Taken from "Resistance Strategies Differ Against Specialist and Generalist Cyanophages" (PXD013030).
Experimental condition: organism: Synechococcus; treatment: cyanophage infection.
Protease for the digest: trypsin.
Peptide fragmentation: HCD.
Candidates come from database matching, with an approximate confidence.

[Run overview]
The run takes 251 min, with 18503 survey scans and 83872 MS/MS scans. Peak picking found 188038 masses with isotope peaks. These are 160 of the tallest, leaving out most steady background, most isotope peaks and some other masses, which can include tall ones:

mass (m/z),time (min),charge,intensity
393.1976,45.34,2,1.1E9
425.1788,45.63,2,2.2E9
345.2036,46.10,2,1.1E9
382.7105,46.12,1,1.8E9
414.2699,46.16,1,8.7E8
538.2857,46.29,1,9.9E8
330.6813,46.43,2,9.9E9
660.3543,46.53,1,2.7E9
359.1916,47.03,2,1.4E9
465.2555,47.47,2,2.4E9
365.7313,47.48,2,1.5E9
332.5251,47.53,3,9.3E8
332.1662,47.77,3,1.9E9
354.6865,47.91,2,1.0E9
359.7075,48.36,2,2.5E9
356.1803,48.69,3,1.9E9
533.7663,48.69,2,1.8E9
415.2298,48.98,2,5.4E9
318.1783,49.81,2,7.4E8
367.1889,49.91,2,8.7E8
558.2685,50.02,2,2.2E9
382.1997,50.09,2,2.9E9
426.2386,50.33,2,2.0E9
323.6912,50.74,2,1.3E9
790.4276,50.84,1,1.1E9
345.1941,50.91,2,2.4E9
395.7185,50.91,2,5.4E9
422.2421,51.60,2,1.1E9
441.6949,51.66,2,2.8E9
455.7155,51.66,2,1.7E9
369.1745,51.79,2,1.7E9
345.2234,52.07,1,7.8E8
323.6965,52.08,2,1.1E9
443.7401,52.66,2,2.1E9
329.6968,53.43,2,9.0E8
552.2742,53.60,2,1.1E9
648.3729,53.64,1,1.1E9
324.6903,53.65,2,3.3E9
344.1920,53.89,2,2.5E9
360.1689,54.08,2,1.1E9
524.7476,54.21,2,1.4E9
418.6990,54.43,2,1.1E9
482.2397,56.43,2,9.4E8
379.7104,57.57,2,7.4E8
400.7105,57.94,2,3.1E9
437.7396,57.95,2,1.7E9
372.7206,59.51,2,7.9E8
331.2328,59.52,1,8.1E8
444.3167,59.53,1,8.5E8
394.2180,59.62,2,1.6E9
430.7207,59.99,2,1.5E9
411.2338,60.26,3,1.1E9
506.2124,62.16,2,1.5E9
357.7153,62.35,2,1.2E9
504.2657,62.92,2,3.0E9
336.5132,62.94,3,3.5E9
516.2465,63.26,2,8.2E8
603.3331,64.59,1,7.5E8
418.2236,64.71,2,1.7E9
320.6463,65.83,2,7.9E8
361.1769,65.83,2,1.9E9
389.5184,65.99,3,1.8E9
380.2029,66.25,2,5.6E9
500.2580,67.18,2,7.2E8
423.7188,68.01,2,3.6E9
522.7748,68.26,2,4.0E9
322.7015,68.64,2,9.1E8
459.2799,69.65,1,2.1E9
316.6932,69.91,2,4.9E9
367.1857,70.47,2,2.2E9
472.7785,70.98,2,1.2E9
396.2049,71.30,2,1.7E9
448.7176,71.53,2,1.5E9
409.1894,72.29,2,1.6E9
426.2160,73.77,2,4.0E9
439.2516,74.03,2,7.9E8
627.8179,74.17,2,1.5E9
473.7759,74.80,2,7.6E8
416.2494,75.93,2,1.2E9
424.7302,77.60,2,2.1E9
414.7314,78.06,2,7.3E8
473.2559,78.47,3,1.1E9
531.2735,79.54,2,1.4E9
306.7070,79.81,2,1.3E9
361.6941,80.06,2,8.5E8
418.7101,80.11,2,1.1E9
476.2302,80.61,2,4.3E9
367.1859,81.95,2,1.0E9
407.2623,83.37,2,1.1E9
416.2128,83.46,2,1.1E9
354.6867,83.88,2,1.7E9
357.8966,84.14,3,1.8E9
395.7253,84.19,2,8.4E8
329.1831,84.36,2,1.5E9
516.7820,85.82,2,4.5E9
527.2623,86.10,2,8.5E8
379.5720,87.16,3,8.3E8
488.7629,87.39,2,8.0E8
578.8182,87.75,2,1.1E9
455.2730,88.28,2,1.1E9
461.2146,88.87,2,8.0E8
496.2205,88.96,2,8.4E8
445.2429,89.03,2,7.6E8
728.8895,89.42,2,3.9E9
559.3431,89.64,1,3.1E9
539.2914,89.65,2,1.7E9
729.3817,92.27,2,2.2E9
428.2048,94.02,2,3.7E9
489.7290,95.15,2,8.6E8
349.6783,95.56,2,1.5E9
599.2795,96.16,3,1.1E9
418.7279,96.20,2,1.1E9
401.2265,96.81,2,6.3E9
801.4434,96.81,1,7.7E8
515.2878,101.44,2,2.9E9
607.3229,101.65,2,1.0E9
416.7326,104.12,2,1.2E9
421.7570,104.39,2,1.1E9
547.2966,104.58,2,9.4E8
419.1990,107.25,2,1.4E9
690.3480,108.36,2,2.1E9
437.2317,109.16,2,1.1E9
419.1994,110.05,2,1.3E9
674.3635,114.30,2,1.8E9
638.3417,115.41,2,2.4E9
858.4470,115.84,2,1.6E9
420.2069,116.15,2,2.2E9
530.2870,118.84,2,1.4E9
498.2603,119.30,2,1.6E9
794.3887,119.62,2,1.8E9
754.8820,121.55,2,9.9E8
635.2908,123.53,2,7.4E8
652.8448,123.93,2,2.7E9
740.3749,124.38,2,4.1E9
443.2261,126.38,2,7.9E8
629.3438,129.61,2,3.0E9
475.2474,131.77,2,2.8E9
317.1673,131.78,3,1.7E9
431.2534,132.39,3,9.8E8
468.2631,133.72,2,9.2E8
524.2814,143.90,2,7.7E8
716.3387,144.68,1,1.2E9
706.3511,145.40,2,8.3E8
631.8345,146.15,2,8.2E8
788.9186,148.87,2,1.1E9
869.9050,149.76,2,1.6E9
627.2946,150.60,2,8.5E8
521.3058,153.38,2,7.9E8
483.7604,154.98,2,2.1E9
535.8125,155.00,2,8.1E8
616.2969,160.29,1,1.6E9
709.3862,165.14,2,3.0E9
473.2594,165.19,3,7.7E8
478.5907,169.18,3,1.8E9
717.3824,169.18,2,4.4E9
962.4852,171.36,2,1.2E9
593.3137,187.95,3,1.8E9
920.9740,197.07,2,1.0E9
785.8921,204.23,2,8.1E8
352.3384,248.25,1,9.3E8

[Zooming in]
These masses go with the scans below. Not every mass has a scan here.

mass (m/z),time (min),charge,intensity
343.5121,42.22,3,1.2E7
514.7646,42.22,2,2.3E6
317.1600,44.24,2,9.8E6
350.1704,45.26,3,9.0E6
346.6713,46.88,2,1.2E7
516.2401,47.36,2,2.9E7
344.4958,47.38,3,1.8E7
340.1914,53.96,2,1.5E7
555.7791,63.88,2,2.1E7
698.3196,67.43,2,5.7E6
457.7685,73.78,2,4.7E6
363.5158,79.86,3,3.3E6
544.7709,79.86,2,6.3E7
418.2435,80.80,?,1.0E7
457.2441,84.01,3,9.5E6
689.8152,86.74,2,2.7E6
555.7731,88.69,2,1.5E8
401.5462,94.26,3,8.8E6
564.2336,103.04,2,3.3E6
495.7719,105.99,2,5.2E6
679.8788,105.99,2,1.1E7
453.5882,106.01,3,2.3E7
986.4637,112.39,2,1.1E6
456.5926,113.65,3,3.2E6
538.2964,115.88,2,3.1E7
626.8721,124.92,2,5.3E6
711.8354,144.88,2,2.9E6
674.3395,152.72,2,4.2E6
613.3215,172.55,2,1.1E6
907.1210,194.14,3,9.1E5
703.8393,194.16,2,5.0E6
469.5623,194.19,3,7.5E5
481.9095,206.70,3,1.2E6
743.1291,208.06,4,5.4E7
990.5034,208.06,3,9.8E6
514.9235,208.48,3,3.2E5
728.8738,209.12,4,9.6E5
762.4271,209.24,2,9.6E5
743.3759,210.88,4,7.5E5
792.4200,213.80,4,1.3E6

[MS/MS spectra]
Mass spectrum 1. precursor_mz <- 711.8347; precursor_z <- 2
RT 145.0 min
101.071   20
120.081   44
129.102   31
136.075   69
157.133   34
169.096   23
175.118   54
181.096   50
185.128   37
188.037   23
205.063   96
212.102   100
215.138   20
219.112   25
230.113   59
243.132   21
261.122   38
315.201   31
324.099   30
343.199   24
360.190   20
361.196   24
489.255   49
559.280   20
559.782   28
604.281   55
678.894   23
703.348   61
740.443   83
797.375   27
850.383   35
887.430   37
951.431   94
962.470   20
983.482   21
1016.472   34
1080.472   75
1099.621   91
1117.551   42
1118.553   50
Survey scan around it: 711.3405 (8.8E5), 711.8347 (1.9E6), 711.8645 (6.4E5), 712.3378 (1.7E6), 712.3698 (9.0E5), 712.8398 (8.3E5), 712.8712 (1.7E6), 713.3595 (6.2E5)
Annotated peaks:
- 175.12: y1+
- 361.20: y2+
- 489.26: y4+
- 604.28: y5+
- 703.35: y6+
- 850.38: y7+
- 951.43: y8+
- 1080.47: y9+
- 230.11: b3+
- 343.20: b4+
- 887.43: y8-CH4SO+
- 1016.47: y9-CH4SO+
- 212.10: b3-H2O+
- 315.20: a4+
First choice: ASALETM[+15.9949]VDGAWR (0.99)

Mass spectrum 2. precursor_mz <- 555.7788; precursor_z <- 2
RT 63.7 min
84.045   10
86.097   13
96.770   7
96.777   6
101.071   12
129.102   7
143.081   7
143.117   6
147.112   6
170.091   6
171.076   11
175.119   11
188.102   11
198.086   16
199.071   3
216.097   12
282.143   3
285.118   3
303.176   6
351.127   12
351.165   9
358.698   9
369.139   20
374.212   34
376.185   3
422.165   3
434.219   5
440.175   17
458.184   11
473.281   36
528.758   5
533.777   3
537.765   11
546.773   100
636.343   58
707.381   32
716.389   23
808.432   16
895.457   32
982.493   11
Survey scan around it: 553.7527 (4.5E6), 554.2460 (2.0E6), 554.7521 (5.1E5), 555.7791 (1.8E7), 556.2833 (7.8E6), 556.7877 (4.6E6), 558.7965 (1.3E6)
Annotated peaks: no assignments
First choice: unknown

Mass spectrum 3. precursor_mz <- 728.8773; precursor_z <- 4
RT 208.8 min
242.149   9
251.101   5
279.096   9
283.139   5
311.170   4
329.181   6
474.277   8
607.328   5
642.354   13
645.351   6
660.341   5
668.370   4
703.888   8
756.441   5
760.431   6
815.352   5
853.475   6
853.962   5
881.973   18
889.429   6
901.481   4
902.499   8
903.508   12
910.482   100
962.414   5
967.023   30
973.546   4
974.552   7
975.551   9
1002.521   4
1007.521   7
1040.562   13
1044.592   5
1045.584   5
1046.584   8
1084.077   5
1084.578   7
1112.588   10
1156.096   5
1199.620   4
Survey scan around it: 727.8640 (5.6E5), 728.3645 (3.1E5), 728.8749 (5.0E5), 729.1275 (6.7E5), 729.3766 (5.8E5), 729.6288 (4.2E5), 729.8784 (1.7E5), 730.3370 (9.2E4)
Annotated peaks:
- 474.28: y4+
- 660.34: y6+
- 1007.52: y9+
- 668.37: y12++
- 703.89: y13++
- 760.43: y14++
- 881.97: y17++
- 910.48: y18++
- 607.33: y18+++
- 967.02: y19++
- 1040.56: y20++
- 1084.08: y21++
- 1112.59: y22++
- 1156.10: y23++
- 1199.62: y24++
- 242.15: b3+
- 329.18: b4+
- 901.48: y18-H2O++
- 311.17: b4-H2O+
- 815.35: b10-H2O+
- 962.41: b11-H2O+
- 1084.58: y21++ 13C
First choice: AAVSADSSGSFIGGGELASLKSFIADGNKR (0.90)

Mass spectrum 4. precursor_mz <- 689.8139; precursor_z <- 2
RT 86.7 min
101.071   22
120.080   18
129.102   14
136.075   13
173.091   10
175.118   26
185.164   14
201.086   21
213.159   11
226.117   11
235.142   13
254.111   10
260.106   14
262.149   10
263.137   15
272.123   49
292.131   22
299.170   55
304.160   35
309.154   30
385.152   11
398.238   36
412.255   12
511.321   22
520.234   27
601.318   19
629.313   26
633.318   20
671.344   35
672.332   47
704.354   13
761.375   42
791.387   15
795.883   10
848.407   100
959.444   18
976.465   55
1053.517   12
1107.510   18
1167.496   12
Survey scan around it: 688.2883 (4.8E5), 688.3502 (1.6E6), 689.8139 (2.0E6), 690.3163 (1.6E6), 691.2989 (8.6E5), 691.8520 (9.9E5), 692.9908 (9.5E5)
Annotated peaks:
- 175.12: y1+
- 304.16: y2+
- 520.23: y4+
- 633.32: y5+
- 704.35: y6+
- 761.38: y7+
- 848.41: y8+
- 976.47: y9+
- 1107.51: y10+
- 201.09: b2+
- 272.12: b3+
- 959.44: y9-NH3+
- 254.11: b3-H2O+
- 385.15: b4-H2O+
- 173.09: a2+
- 260.11: internal MQ
- 101.07: imm. Q
First choice: EAAMQSGAITDER (0.99)

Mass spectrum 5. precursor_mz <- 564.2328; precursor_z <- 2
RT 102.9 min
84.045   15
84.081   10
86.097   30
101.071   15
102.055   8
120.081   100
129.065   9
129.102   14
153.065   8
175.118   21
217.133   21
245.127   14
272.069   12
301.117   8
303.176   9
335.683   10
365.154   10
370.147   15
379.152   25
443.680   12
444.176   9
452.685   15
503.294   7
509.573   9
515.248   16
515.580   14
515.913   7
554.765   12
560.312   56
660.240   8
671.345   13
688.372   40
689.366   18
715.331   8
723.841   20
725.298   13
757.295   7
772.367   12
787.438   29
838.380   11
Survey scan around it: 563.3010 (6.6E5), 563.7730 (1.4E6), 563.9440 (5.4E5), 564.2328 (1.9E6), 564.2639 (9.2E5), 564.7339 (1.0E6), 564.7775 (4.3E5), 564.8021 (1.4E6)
Annotated peaks:
- 175.12: y1+
- 725.30: y5+
- 838.38: y6+
- 272.07: b2-H2O+
- 102.06: a1+
- 84.05: imm. E-H2O
- 86.10: imm. L/I
- 120.08: imm. F
First choice: EC[+57.0215]LNC[+57.0215]EFR (0.90)

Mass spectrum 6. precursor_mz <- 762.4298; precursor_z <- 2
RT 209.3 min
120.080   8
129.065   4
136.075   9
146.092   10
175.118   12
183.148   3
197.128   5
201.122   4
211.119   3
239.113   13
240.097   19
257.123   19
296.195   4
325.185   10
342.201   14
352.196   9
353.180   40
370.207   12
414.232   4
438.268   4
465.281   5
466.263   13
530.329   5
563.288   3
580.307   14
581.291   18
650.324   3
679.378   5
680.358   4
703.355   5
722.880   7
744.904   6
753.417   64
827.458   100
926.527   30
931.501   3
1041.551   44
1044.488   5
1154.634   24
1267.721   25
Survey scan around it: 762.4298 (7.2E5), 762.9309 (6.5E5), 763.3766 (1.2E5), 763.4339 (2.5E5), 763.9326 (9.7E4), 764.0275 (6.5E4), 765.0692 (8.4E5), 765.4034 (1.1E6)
Annotated peaks:
- 175.12: y1+
- 530.33: y4+
- 827.46: y7+
- 414.23: y7++
- 926.53: y8+
- 1041.55: y9+
- 1154.63: y10+
- 1267.72: y11+
- 257.12: b2+
- 370.21: b3+
- 239.11: b2-H2O+
- 240.10: b2-NH3+
- 352.20: b3-H2O+
- 353.18: b3-NH3+
- 465.28: b4-H2O+
- 466.26: b4-NH3+
- 580.31: b5-H2O+
- 581.29: b5-NH3+
- 679.38: b6-H2O+
- 680.36: b6-NH3+
- 753.42: prec-H2O++
- 197.13: internal VP
- 342.20: internal LLD
First choice: QQLLDVPAELLER (0.90)

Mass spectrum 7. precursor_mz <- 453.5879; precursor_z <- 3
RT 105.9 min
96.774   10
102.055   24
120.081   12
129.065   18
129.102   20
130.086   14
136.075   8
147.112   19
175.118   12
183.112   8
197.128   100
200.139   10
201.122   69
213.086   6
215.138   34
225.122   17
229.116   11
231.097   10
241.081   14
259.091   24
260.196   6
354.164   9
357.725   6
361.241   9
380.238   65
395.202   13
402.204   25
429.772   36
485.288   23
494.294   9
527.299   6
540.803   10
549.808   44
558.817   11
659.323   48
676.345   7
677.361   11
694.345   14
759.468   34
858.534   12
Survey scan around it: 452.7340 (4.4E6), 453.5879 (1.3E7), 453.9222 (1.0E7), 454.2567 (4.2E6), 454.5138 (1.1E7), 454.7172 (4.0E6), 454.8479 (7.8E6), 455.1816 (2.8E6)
Annotated peaks:
- 147.11: y1+
- 260.20: y2+
- 361.24: y3+
- 759.47: y7+
- 380.24: y7++
- 858.53: y8+
- 429.77: y8++
- 494.29: y9++
- 558.82: y10++
- 129.10: y1-H2O+
- 130.09: y1-NH3+
- 485.29: y9-H2O++
- 549.81: y10-H2O++
- 225.12: b2-H2O+
- 354.16: b3-H2O+
- 102.06: a1+
- 215.14: a2+
- 183.11: internal VT-H2O
- 201.12: internal VT
- 229.12: internal EV
- 231.10: internal EE-CO
- 241.08: internal EE-H2O
- 259.09: internal EE
First choice: EIEEVGGK[+57.0215]VTLK (0.70); else none of these (0.30)

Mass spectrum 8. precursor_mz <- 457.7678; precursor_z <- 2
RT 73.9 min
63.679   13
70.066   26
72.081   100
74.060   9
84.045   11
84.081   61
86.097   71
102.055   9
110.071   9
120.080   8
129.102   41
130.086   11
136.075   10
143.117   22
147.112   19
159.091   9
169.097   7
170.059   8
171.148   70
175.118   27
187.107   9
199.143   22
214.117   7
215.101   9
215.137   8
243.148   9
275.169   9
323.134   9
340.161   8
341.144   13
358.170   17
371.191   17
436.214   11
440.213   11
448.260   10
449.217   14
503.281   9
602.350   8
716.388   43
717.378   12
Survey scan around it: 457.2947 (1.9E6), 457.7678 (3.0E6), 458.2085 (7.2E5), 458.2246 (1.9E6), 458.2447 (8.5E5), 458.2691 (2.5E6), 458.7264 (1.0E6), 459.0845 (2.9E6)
Annotated peaks:
- 147.11: y1+
- 275.17: y2+
- 503.28: y4+
- 602.35: y5+
- 716.39: y6+
- 199.14: b2+
- 129.10: y1-H2O+
- 130.09: y1-NH3+
- 171.15: a2+
- 72.08: imm. V
- 84.05: imm. E-H2O
- 84.08: imm. K-NH3
- 102.06: imm. E
First choice: VVNVEVQK (0.99)

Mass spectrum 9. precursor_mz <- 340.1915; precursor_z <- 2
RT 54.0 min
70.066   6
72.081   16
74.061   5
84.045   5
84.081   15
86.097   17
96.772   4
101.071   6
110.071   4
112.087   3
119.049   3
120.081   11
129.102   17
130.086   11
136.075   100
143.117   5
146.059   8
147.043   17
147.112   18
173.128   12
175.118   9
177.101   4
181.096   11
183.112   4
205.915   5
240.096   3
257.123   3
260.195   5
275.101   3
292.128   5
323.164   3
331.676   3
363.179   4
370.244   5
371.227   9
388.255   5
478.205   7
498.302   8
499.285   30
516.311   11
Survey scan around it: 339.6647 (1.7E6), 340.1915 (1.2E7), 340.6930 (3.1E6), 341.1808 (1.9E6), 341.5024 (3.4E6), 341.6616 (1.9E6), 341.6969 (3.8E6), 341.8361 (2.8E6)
Annotated peaks: no assignments
First choice: unidentified

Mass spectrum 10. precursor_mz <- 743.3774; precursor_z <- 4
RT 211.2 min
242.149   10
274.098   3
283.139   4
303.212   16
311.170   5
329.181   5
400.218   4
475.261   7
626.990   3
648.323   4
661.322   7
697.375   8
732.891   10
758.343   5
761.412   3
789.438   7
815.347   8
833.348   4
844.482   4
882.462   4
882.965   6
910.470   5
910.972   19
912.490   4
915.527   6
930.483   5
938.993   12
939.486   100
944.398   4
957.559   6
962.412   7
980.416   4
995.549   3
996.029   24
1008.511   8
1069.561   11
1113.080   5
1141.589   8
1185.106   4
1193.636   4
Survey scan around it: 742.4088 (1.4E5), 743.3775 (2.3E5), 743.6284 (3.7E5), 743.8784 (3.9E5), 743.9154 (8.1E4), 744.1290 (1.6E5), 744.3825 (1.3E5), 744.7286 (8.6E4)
Annotated peaks:
- 475.26: y3+
- 1193.64: y10+
- 697.38: y12++
- 732.89: y13++
- 789.44: y14++
- 882.46: y16++
- 910.97: y17++
- 939.49: y18++
- 996.03: y19++
- 1069.56: y20++
- 1113.08: y21++
- 1141.59: y22++
- 1185.11: y23++
- 242.15: b3+
- 329.18: b4+
- 400.22: b5+
- 930.48: y18-H2O++
- 311.17: b4-H2O+
- 815.35: b10-H2O+
- 962.41: b11-H2O+
- 882.97: y16++ 13C
First choice: AAVSADSSGSFIGGGELASLKSFIADGNK[+58.0055]R (0.45); else AAVSADSSGSFIGGGELASLK[+58.0055]SFIADGNKR (0.25); else none of these (0.30)
The doubt is over which residue is modified.

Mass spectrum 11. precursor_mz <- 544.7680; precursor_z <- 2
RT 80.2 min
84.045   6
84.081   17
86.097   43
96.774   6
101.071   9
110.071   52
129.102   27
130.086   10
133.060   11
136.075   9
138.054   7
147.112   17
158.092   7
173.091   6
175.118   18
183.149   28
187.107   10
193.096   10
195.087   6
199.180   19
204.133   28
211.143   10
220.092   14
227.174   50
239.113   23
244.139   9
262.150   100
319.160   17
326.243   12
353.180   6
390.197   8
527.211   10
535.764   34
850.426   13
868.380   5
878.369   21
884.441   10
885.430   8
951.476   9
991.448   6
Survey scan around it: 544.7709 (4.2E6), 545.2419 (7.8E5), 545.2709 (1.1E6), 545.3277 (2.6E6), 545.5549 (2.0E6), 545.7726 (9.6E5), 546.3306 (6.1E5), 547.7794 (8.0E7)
Annotated peaks:
- 147.11: y1+
- 204.13: y2+
- 319.16: y3+
- 390.20: y4+
- 850.43: y8+
- 951.48: y9+
- 239.11: b2+
- 129.10: y1-H2O+
- 130.09: y1-NH3+
- 187.11: y2-NH3+
- 535.76: prec-H2O++
- 84.08: imm. K-NH3
- 110.07: imm. H
First choice: HTFVVDADGK (0.90)

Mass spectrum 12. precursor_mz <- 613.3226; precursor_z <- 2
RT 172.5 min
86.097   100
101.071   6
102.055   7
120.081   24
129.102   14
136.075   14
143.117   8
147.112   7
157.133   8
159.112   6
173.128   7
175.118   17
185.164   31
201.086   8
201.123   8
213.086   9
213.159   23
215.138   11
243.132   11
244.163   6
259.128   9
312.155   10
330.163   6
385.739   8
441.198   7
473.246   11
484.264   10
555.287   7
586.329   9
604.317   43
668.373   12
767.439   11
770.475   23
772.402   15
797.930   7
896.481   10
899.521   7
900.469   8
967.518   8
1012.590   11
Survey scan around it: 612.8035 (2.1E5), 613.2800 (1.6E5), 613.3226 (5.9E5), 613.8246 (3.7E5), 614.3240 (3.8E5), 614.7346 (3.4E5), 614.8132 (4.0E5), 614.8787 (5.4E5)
Annotated peaks:
- 175.12: y1+
- 473.25: y4+
- 586.33: y5+
- 772.40: y6+
- 900.47: y7+
- 213.09: b2+
- 604.32: prec-H2O++
- 86.10: imm. L/I
- 101.07: imm. Q
First choice: DPLQWLPNSR (0.90)

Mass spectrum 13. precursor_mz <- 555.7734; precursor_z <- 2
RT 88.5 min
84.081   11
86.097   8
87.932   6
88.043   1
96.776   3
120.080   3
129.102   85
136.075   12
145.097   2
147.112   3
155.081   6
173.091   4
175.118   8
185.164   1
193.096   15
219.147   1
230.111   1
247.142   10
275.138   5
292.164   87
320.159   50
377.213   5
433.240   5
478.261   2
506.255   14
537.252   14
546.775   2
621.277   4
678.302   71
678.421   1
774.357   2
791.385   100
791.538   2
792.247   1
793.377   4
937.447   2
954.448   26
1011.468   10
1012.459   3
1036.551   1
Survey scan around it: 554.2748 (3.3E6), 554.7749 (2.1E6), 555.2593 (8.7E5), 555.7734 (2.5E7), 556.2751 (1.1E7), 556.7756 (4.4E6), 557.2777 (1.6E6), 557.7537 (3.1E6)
Annotated peaks:
- 175.12: y1+
- 377.21: y3+
- 506.26: y4+
- 621.28: y5+
- 678.30: y6+
- 791.39: y7+
- 954.45: y8+
- 320.16: b2+
- 433.24: b3+
- 774.36: y7-NH3+
- 129.10: a1+
- 292.16: a2+
- 86.10: imm. L/I
- 136.08: imm. Y
First choice: [+57.0215]-VYLGDETTR (0.65); else none of these (0.35)

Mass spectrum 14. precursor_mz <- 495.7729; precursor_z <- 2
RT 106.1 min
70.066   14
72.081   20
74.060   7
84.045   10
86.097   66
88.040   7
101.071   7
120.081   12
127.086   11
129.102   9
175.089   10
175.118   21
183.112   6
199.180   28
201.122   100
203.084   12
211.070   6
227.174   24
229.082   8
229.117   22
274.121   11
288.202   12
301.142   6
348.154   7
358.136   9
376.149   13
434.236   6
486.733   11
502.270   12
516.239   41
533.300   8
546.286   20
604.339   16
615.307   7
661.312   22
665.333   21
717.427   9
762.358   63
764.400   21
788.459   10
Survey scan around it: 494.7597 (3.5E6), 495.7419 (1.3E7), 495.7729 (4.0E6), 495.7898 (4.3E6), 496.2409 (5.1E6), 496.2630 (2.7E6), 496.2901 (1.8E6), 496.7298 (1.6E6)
Annotated peaks:
- 175.12: y1+
- 434.24: y4+
- 533.30: y5+
- 604.34: y6+
- 717.43: y7+
- 788.46: y8+
- 203.08: b2+
- 274.12: b3+
- 175.09: a2+
- 72.08: imm. V
- 74.06: imm. T
- 86.10: imm. L/I
First choice: AMALAVTASR (0.99)

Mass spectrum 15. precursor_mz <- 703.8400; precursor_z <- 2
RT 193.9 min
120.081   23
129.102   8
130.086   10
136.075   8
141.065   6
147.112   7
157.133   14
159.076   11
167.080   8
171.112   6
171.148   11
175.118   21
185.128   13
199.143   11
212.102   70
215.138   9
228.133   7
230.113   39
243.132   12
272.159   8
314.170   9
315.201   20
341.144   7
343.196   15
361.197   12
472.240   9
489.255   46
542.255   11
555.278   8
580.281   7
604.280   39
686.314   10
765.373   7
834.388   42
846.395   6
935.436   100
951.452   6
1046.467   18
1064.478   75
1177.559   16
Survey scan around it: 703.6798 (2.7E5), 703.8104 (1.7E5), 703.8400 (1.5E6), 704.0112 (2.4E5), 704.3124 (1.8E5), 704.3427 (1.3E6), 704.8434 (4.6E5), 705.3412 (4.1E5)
Relative to scan 1, this peptide measures about 15.99 Da lighter. Shared peaks include that scan's b3+, b4+, y1+, y2+, y4+ and y5+. Moved by the same mass: scan 1's y7+ to 834.39, y8+ to 935.44, y9+ to 1064.48.
Annotated peaks:
- 175.12: y1+
- 361.20: y2+
- 489.26: y4+
- 604.28: y5+
- 834.39: y7+
- 935.44: y8+
- 1064.48: y9+
- 1177.56: y10+
- 159.08: b2+
- 230.11: b3+
- 343.20: b4+
- 472.24: b5+
- 580.28: y10-H2O++
- 141.07: b2-H2O+
- 212.10: b3-H2O+
- 555.28: b6-H2O+
- 686.31: b7-H2O+
- 315.20: a4+
- 157.13: internal AL-CO
- 185.13: internal AL
- 215.14: internal LE-CO
- 243.13: internal LE
- 272.16: internal SAL
- 314.17: internal ALE
First choice: ASALETMVDGAWR (0.99)

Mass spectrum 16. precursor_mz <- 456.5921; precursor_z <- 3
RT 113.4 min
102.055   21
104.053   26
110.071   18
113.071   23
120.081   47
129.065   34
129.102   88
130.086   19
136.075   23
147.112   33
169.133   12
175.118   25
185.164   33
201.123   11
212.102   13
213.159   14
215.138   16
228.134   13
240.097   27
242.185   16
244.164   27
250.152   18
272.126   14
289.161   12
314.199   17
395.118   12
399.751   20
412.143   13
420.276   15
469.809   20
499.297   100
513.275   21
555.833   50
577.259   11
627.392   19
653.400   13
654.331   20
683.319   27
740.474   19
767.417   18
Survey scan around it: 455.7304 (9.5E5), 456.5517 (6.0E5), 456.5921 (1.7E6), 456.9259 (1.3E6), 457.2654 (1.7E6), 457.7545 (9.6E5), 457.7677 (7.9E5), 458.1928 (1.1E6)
Annotated peaks:
- 175.12: y1+
- 289.16: y3+
- 499.30: y5+
- 250.15: y5++
- 627.39: y6+
- 314.20: y6++
- 740.47: y7+
- 420.28: y8++
- 469.81: y9++
- 555.83: y11++
- 240.10: b2-H2O+
- 412.14: b4-H2O+
- 102.06: a1+
- 228.13: internal LGG
First choice: EQGDVVLKPLGGR (0.99)

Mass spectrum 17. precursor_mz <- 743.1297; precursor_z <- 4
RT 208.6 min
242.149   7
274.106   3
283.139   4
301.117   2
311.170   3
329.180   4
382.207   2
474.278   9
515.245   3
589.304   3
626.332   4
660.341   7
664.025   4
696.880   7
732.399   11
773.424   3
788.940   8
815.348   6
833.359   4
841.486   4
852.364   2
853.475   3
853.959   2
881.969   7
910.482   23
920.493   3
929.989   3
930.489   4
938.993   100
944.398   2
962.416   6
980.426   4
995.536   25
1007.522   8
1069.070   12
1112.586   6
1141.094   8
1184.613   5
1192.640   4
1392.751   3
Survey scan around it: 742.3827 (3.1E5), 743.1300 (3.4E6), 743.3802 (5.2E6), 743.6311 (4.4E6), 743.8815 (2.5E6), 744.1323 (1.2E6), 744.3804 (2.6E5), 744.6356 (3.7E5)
Relative to scan 3, this peptide measures about 57.01 Da heavier. Shared peaks include scan 3's b3+, b4+, y4+, y6+ and y9+. Shifted by that mass, divided by the ion's charge: that scan's y12++ to 696.88, y13++ to 732.40, y14++ to 788.94, y17++ to 910.48, y18++ to 938.99.
Annotated peaks:
- 474.28: y4+
- 589.30: y5+
- 660.34: y6+
- 773.42: y7+
- 920.49: y8+
- 1007.52: y9+
- 1192.64: y10+
- 1392.75: y12+
- 696.88: y12++
- 732.40: y13++
- 788.94: y14++
- 881.97: y16++
- 910.48: y17++
- 938.99: y18++
- 626.33: y18+++
- 995.54: y19++
- 664.03: y19+++
- 1069.07: y20++
- 1112.59: y21++
- 1141.09: y22++
- 1184.61: y23++
- 242.15: b3+
- 329.18: b4+
- 515.25: b6+
- 833.36: b10+
- 980.43: b11+
- 929.99: y18-H2O++
- 930.49: y18-NH3++
- 311.17: b4-H2O+
- 382.21: b5-H2O+
- 815.35: b10-H2O+
- 962.42: b11-H2O+
First choice: AAVSADSSGSFIGGGELASLK[+57.0215]SFIADGNKR (0.90)

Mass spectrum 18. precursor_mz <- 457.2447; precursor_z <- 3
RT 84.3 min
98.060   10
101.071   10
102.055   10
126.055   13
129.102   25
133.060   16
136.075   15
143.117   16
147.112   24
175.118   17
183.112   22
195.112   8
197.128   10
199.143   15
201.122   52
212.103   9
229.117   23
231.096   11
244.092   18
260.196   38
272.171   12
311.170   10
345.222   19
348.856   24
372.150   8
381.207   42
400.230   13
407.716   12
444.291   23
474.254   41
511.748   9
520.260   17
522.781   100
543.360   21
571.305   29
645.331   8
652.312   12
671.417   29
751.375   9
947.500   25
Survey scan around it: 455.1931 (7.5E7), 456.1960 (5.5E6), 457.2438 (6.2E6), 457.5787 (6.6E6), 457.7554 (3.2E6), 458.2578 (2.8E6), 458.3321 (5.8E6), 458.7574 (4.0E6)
Annotated peaks:
- 175.12: y1+
- 272.17: y2+
- 400.23: y3+
- 652.31: y5+
- 751.38: y6+
- 947.50: y8+
- 474.25: y8++
- 522.78: y9++
- 348.86: y9+++
- 571.31: y10++
- 381.21: y10+++
- 229.12: b2+
- 201.12: a2+
- 195.11: internal PP
- 197.13: internal PV
- 199.14: internal VV
- 244.09: internal DQ
- 645.33: internal PPVVHD
- 101.07: imm. Q
- 102.06: imm. E
First choice: VEPPPVVHDQPR (0.99)

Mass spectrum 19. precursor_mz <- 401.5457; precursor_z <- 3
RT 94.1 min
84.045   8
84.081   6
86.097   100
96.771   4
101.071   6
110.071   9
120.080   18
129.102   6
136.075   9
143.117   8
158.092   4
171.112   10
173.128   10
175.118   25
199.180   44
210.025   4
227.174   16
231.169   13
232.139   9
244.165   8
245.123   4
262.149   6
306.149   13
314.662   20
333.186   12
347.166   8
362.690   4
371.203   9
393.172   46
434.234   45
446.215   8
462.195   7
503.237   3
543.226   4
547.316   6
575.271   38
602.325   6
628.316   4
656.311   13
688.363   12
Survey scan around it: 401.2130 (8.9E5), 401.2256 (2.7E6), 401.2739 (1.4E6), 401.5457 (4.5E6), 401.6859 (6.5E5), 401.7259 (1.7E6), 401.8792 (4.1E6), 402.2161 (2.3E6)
Annotated peaks:
- 175.12: y1+
- 262.15: y2+
- 333.19: y3+
- 434.23: y4+
- 547.32: y5+
- 543.23: b5+
- 656.31: b6+
- 158.09: y1-NH3+
- 245.12: y2-NH3+
- 628.32: a6+
- 199.18: internal LL-CO
- 227.17: internal LL
- 84.05: imm. Q-NH3
- 86.10: imm. L/I
- 101.07: imm. Q
- 110.07: imm. H
- 136.08: imm. Y
First choice: GGYHQLLTASR (0.99)

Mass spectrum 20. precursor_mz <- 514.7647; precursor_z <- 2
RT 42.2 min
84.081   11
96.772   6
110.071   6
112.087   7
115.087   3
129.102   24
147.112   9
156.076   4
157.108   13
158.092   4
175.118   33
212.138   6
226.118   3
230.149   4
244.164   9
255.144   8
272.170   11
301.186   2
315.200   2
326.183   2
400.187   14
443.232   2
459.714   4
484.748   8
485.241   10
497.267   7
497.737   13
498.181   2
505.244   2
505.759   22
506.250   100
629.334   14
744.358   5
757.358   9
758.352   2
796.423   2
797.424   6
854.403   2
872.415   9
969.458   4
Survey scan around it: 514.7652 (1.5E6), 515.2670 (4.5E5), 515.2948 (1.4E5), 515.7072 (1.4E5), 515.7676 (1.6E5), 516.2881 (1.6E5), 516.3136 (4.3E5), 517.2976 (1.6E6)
Annotated peaks:
- 175.12: y1+
- 272.17: y2+
- 629.33: y5+
- 744.36: y6+
- 872.42: y7+
- 400.19: b3+
- 757.36: b6+
- 854.40: b7+
- 157.11: y1-H2O+
- 158.09: y1-NH3+
- 255.14: y2-NH3+
- 505.76: prec-H2O++
- 506.25: prec-NH3++
- 84.08: imm. K-NH3
- 112.09: imm. R-NH3
First choice: RQDDNKPR (0.99)

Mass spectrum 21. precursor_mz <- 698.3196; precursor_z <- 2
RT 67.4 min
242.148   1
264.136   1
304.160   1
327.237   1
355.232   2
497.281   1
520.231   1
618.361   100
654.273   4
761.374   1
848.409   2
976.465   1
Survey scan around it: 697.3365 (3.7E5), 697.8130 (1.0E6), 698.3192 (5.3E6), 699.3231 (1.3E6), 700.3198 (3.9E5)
Annotated peaks:
- 304.16: y2+
- 520.23: y4+
- 761.37: y7+
- 848.41: y8+
- 976.47: y9+
First choice: EAAM[+15.9949]QSGAITDER as its M+1 isotope (0.90)

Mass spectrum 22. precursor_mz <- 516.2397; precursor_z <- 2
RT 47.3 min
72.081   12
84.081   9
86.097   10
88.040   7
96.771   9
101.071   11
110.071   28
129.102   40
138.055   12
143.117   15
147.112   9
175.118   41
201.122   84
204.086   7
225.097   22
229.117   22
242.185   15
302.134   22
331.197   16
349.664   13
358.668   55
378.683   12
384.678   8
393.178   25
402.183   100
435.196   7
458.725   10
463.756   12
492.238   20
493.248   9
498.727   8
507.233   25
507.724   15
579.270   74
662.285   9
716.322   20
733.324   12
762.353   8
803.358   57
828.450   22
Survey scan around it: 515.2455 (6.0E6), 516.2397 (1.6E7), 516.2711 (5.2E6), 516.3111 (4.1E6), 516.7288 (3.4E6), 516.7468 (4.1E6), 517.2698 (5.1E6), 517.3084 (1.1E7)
Annotated peaks:
- 175.12: y1+
- 492.24: y4+
- 579.27: y5+
- 716.32: y6+
- 358.67: y6++
- 803.36: y7+
- 402.18: y7++
- 458.73: y8++
- 229.12: b2+
- 349.66: y6-H2O++
- 393.18: y7-H2O++
- 435.20: b4-H2O+
- 88.04: a1+
- 201.12: a2+
- 507.23: prec-H2O++
- 507.72: prec-NH3++
- 225.10: internal SH
- 86.10: imm. L/I
- 110.07: imm. H
First choice: DISHSSTER (0.99)

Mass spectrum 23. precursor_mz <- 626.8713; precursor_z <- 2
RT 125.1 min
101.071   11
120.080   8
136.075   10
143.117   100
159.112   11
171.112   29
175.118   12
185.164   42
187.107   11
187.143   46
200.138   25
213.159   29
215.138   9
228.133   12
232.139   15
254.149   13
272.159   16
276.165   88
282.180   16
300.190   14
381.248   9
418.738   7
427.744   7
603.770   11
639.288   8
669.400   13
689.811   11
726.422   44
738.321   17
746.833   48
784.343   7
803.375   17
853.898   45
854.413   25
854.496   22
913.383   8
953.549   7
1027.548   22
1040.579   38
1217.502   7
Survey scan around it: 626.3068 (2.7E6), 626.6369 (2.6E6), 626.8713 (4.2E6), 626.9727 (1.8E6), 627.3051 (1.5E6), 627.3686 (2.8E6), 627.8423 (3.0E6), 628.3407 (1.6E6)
Annotated peaks:
- 175.12: y1+
- 232.14: y2+
- 669.40: y6+
- 726.42: y7+
- 427.74: y8++
- 953.55: y9+
- 1040.58: y10+
- 213.16: b2+
- 300.19: b3+
- 282.18: b3-H2O+
- 381.25: b4-H2O+
- 185.16: a2+
- 101.07: imm. Q
First choice: IVSVQGPQLVGR (0.99)

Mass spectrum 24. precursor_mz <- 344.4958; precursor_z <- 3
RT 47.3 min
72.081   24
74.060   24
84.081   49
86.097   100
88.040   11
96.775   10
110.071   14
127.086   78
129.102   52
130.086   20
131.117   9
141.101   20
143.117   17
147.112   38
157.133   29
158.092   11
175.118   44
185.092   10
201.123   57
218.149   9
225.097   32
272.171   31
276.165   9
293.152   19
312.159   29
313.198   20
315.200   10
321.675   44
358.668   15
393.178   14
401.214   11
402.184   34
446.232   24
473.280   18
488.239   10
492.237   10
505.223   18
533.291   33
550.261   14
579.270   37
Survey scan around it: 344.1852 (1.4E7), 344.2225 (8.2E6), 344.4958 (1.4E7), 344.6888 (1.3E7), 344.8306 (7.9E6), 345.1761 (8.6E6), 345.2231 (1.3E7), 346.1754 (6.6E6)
The same neutral mass as scan 22, in a different charge state and at about the same time. Recurring here: scan 22's y1+, y4+, y5+, y6++ and y7++.
Annotated peaks:
- 175.12: y1+
- 492.24: y4+
- 579.27: y5+
- 358.67: y6++
- 402.18: y7++
- 158.09: y1-NH3+
- 393.18: y7-H2O++
- 88.04: a1+
- 201.12: a2+
- 74.06: imm. T
- 86.10: imm. L/I
- 110.07: imm. H
First choice: DISHSSTER (0.99)

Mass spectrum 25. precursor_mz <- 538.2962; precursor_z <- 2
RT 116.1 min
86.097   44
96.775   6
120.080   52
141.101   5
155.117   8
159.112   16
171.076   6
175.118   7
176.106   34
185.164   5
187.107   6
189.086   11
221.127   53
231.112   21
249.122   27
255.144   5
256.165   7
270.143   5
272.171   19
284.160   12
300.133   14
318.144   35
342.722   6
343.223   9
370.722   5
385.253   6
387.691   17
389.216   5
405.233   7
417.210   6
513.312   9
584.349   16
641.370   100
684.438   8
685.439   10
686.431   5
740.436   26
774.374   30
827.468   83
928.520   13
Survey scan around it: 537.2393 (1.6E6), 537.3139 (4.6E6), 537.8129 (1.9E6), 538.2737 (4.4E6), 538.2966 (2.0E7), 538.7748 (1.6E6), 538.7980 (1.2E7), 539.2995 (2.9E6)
Annotated peaks:
- 175.12: y1+
- 272.17: y2+
- 385.25: y3+
- 513.31: y4+
- 584.35: y5+
- 641.37: y6+
- 740.44: y7+
- 370.72: y7++
- 827.47: y8+
- 928.52: y9+
- 249.12: b2+
- 255.14: y2-NH3+
- 405.23: y8-H2O++
- 231.11: b2-H2O+
- 318.14: b3-H2O+
- 417.21: b4-H2O+
- 221.13: a2+
- 159.11: internal SV-CO
- 171.08: internal TS-H2O
- 187.11: internal SV
- 189.09: internal TS
- 86.10: imm. L/I
- 120.08: imm. F
First choice: FTSVGAQIPR (0.99)

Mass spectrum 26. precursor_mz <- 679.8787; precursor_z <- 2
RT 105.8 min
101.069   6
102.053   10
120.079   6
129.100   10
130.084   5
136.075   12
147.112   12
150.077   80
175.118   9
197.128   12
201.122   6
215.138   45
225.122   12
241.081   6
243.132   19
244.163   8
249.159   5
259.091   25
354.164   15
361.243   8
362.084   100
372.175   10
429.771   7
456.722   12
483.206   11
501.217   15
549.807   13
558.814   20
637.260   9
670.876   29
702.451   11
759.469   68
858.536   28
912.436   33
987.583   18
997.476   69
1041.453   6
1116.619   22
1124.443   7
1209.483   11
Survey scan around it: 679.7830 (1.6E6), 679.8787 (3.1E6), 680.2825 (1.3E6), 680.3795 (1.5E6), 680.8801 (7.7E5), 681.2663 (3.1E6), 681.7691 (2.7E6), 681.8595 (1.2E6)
Annotated peaks:
- 147.11: y1+
- 361.24: y3+
- 702.45: y6+
- 759.47: y7+
- 858.54: y8+
- 429.77: y8++
- 987.58: y9+
- 1116.62: y10+
- 558.81: y10++
- 243.13: b2+
- 372.18: b3+
- 501.22: b4+
- 129.10: y1-H2O+
- 130.08: y1-NH3+
- 549.81: y10-H2O++
- 225.12: b2-H2O+
- 354.16: b3-H2O+
- 483.21: b4-H2O+
- 102.05: a1+
- 215.14: a2+
- 670.88: prec-H2O++
- 201.12: internal VT
- 241.08: internal EE-H2O
- 259.09: internal EE
First choice: EIEEVGGK[+57.0215]VTLK (0.70); else none of these (0.30)

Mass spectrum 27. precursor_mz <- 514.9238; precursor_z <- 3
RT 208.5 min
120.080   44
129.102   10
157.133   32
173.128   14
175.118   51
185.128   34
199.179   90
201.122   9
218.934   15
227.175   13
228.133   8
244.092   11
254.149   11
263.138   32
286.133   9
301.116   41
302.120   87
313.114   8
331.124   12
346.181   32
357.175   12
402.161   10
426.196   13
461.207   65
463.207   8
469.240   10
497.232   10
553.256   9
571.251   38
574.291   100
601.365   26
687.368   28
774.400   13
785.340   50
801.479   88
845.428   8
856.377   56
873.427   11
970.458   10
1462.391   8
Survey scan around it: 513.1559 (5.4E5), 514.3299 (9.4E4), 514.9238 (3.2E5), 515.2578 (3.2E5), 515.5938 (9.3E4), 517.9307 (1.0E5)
Annotated peaks:
- 175.12: y1+
- 346.18: y3+
- 461.21: y4+
- 574.29: y5+
- 687.37: y6+
- 873.43: y8+
- 571.25: b5+
- 785.34: b7+
- 856.38: b8+
- 357.18: internal AVDA
First choice: M[+15.9949]LQE[-18.0106]AVDALIDNGR (0.80); else none of these (0.20)

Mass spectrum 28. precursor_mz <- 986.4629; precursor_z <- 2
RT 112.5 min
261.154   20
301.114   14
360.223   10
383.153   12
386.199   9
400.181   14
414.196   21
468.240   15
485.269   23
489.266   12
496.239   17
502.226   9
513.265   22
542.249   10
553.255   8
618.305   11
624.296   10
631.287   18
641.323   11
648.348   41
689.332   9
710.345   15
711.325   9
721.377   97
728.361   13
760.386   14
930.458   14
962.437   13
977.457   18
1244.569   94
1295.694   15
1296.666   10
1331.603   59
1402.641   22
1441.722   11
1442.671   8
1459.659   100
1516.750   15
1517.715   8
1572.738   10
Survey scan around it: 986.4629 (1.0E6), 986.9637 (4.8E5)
Annotated peaks:
- 261.15: y2+
- 360.22: y3+
- 489.27: y4+
- 618.31: y5+
- 760.39: y7+
- 962.44: y9+
- 1244.57: y12+
- 1331.60: y13+
- 1402.64: y14+
- 1459.66: y15+
- 1572.74: y16+
- 400.18: b4+
- 513.27: b5+
- 641.32: b7+
- 728.36: b8+
- 383.15: b4-NH3+
- 496.24: b5-NH3+
- 553.26: b6-NH3+
- 624.30: b7-NH3+
- 710.35: b8-H2O+
- 711.33: b8-NH3+
- 485.27: a5+
- 977.46: prec-H2O++
- 301.11: internal N[+0.9840]AN
- 414.20: internal N[+0.9840]ANI
First choice: VN[+0.9840]ANIGASPNASDAAEEVNK (0.95)

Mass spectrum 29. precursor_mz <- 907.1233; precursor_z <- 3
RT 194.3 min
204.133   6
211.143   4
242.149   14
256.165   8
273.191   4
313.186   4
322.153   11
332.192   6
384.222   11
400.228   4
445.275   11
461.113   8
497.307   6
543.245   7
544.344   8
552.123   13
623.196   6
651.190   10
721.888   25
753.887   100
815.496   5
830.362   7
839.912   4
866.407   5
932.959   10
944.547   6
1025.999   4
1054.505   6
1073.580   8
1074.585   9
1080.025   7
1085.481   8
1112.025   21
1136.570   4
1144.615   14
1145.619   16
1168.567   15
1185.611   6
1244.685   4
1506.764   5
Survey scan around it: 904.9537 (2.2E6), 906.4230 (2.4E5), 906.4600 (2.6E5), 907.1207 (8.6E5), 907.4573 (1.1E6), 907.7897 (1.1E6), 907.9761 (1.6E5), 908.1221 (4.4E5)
Annotated peaks:
- 322.15: y2+
- 1506.76: y13+
- 753.89: y13++
- 839.91: y15++
- 932.96: y17++
- 1026.00: y18++
- 1054.51: y19++
- 1112.03: y20++
- 1168.57: y21++
- 256.17: b3+
- 384.22: b4+
- 497.31: b5+
- 721.89: y13-CH4SO++
- 1080.03: y20-CH4SO++
- 1136.57: y21-CH4SO++
- 211.14: internal PL
- 242.15: internal LQ
- 313.19: internal ALQ
First choice: AALQLN[+0.9840]GWSVGDPRPPLSPLPDDM[+15.9949]R (0.90)

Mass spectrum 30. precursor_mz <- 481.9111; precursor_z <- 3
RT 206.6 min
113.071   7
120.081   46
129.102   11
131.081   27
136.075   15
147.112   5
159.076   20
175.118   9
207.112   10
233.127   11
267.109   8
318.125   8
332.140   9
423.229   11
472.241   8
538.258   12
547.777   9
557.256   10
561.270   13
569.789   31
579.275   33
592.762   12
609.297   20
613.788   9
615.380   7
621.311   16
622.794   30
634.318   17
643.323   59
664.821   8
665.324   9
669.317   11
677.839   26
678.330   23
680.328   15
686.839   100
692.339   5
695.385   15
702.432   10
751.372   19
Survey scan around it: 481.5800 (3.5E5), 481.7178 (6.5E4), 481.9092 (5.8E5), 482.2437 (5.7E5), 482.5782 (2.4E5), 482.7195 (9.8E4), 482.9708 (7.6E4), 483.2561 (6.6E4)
Annotated peaks:
- 175.12: y1+
- 423.23: y3+
- 538.26: y4+
- 609.30: y5+
- 680.33: y6+
- 751.37: y7+
- 579.28: b6+
- 561.27: b6-H2O+
- 120.08: imm. F
- 136.08: imm. Y
First choice: SGYSALIAAADTFR as its M+1 isotope (0.90)

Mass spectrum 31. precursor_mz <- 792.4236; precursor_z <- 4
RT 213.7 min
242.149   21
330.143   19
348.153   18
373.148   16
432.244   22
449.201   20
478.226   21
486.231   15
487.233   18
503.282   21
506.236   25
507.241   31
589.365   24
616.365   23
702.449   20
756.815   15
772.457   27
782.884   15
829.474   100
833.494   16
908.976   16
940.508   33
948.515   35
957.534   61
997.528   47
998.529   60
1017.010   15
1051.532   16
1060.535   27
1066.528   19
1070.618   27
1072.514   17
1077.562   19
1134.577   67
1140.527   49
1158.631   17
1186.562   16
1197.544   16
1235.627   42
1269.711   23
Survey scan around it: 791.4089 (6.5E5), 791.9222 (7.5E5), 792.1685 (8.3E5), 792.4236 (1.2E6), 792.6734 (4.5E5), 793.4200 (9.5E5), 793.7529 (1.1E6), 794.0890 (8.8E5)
Annotated peaks: no assignments
First choice: no reliable match

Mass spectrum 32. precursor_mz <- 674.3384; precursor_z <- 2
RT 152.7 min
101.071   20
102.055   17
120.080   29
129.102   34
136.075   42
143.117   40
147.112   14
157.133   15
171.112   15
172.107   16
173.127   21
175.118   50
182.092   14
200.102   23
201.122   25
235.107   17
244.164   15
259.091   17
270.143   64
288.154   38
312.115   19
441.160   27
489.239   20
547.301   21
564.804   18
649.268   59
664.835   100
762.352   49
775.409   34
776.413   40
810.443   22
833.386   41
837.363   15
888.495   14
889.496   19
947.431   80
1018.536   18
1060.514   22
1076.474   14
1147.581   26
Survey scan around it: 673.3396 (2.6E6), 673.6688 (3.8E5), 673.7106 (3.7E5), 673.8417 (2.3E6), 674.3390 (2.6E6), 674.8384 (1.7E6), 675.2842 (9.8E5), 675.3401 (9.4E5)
Annotated peaks:
- 175.12: y1+
- 489.24: y4+
- 649.27: y5+
- 762.35: y6+
- 833.39: y7+
- 947.43: y8+
- 1060.51: y9+
- 288.15: b3+
- 270.14: b3-H2O+
- 101.07: imm. Q
- 102.06: imm. E
First choice: SSLLNAIC[+57.0215]GEQR (0.99)

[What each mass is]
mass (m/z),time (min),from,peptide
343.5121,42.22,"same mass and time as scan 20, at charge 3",RQDDNKPR
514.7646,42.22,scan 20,RQDDNKPR
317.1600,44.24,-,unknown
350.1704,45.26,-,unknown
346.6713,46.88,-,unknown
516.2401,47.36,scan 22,DISHSSTER
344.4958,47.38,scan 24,DISHSSTER
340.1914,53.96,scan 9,unknown
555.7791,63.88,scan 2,unknown
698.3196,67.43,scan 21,EAAM[+15.9949]QSGAITDER as its M+1 isotope
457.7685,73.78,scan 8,VVNVEVQK
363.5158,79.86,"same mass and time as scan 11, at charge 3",HTFVVDADGK
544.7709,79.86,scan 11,HTFVVDADGK
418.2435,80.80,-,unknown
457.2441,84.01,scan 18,VEPPPVVHDQPR
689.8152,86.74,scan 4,EAAMQSGAITDER
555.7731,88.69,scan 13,[+57.0215]-VYLGDETTR (uncertain)
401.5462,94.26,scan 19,GGYHQLLTASR
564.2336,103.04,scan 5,EC[+57.0215]LNC[+57.0215]EFR
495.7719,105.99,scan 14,AMALAVTASR
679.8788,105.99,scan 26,EIEEVGGK[+57.0215]VTLK (uncertain)
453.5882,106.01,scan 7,EIEEVGGK[+57.0215]VTLK (uncertain)
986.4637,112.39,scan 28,VN[+0.9840]ANIGASPNASDAAEEVNK
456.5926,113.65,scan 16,EQGDVVLKPLGGR
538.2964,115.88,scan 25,FTSVGAQIPR
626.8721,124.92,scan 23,IVSVQGPQLVGR
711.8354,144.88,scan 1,ASALETM[+15.9949]VDGAWR
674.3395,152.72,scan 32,SSLLNAIC[+57.0215]GEQR
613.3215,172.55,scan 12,DPLQWLPNSR
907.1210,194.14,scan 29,AALQLN[+0.9840]GWSVGDPRPPLSPLPDDM[+15.9949]R
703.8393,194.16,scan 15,ASALETMVDGAWR
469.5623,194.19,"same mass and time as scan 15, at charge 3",ASALETMVDGAWR
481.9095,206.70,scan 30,SGYSALIAAADTFR as its M+1 isotope
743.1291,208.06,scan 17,AAVSADSSGSFIGGGELASLK[+57.0215]SFIADGNKR
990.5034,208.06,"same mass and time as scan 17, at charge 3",AAVSADSSGSFIGGGELASLK[+57.0215]SFIADGNKR
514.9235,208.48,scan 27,M[+15.9949]LQE[-18.0106]AVDALIDNGR (uncertain)
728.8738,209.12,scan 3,AAVSADSSGSFIGGGELASLKSFIADGNKR
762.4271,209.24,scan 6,QQLLDVPAELLER
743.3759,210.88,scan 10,AAVSADSSGSFIGGGELASLKSFIADGNK[+58.0055]R (only a guess)
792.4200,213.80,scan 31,unknown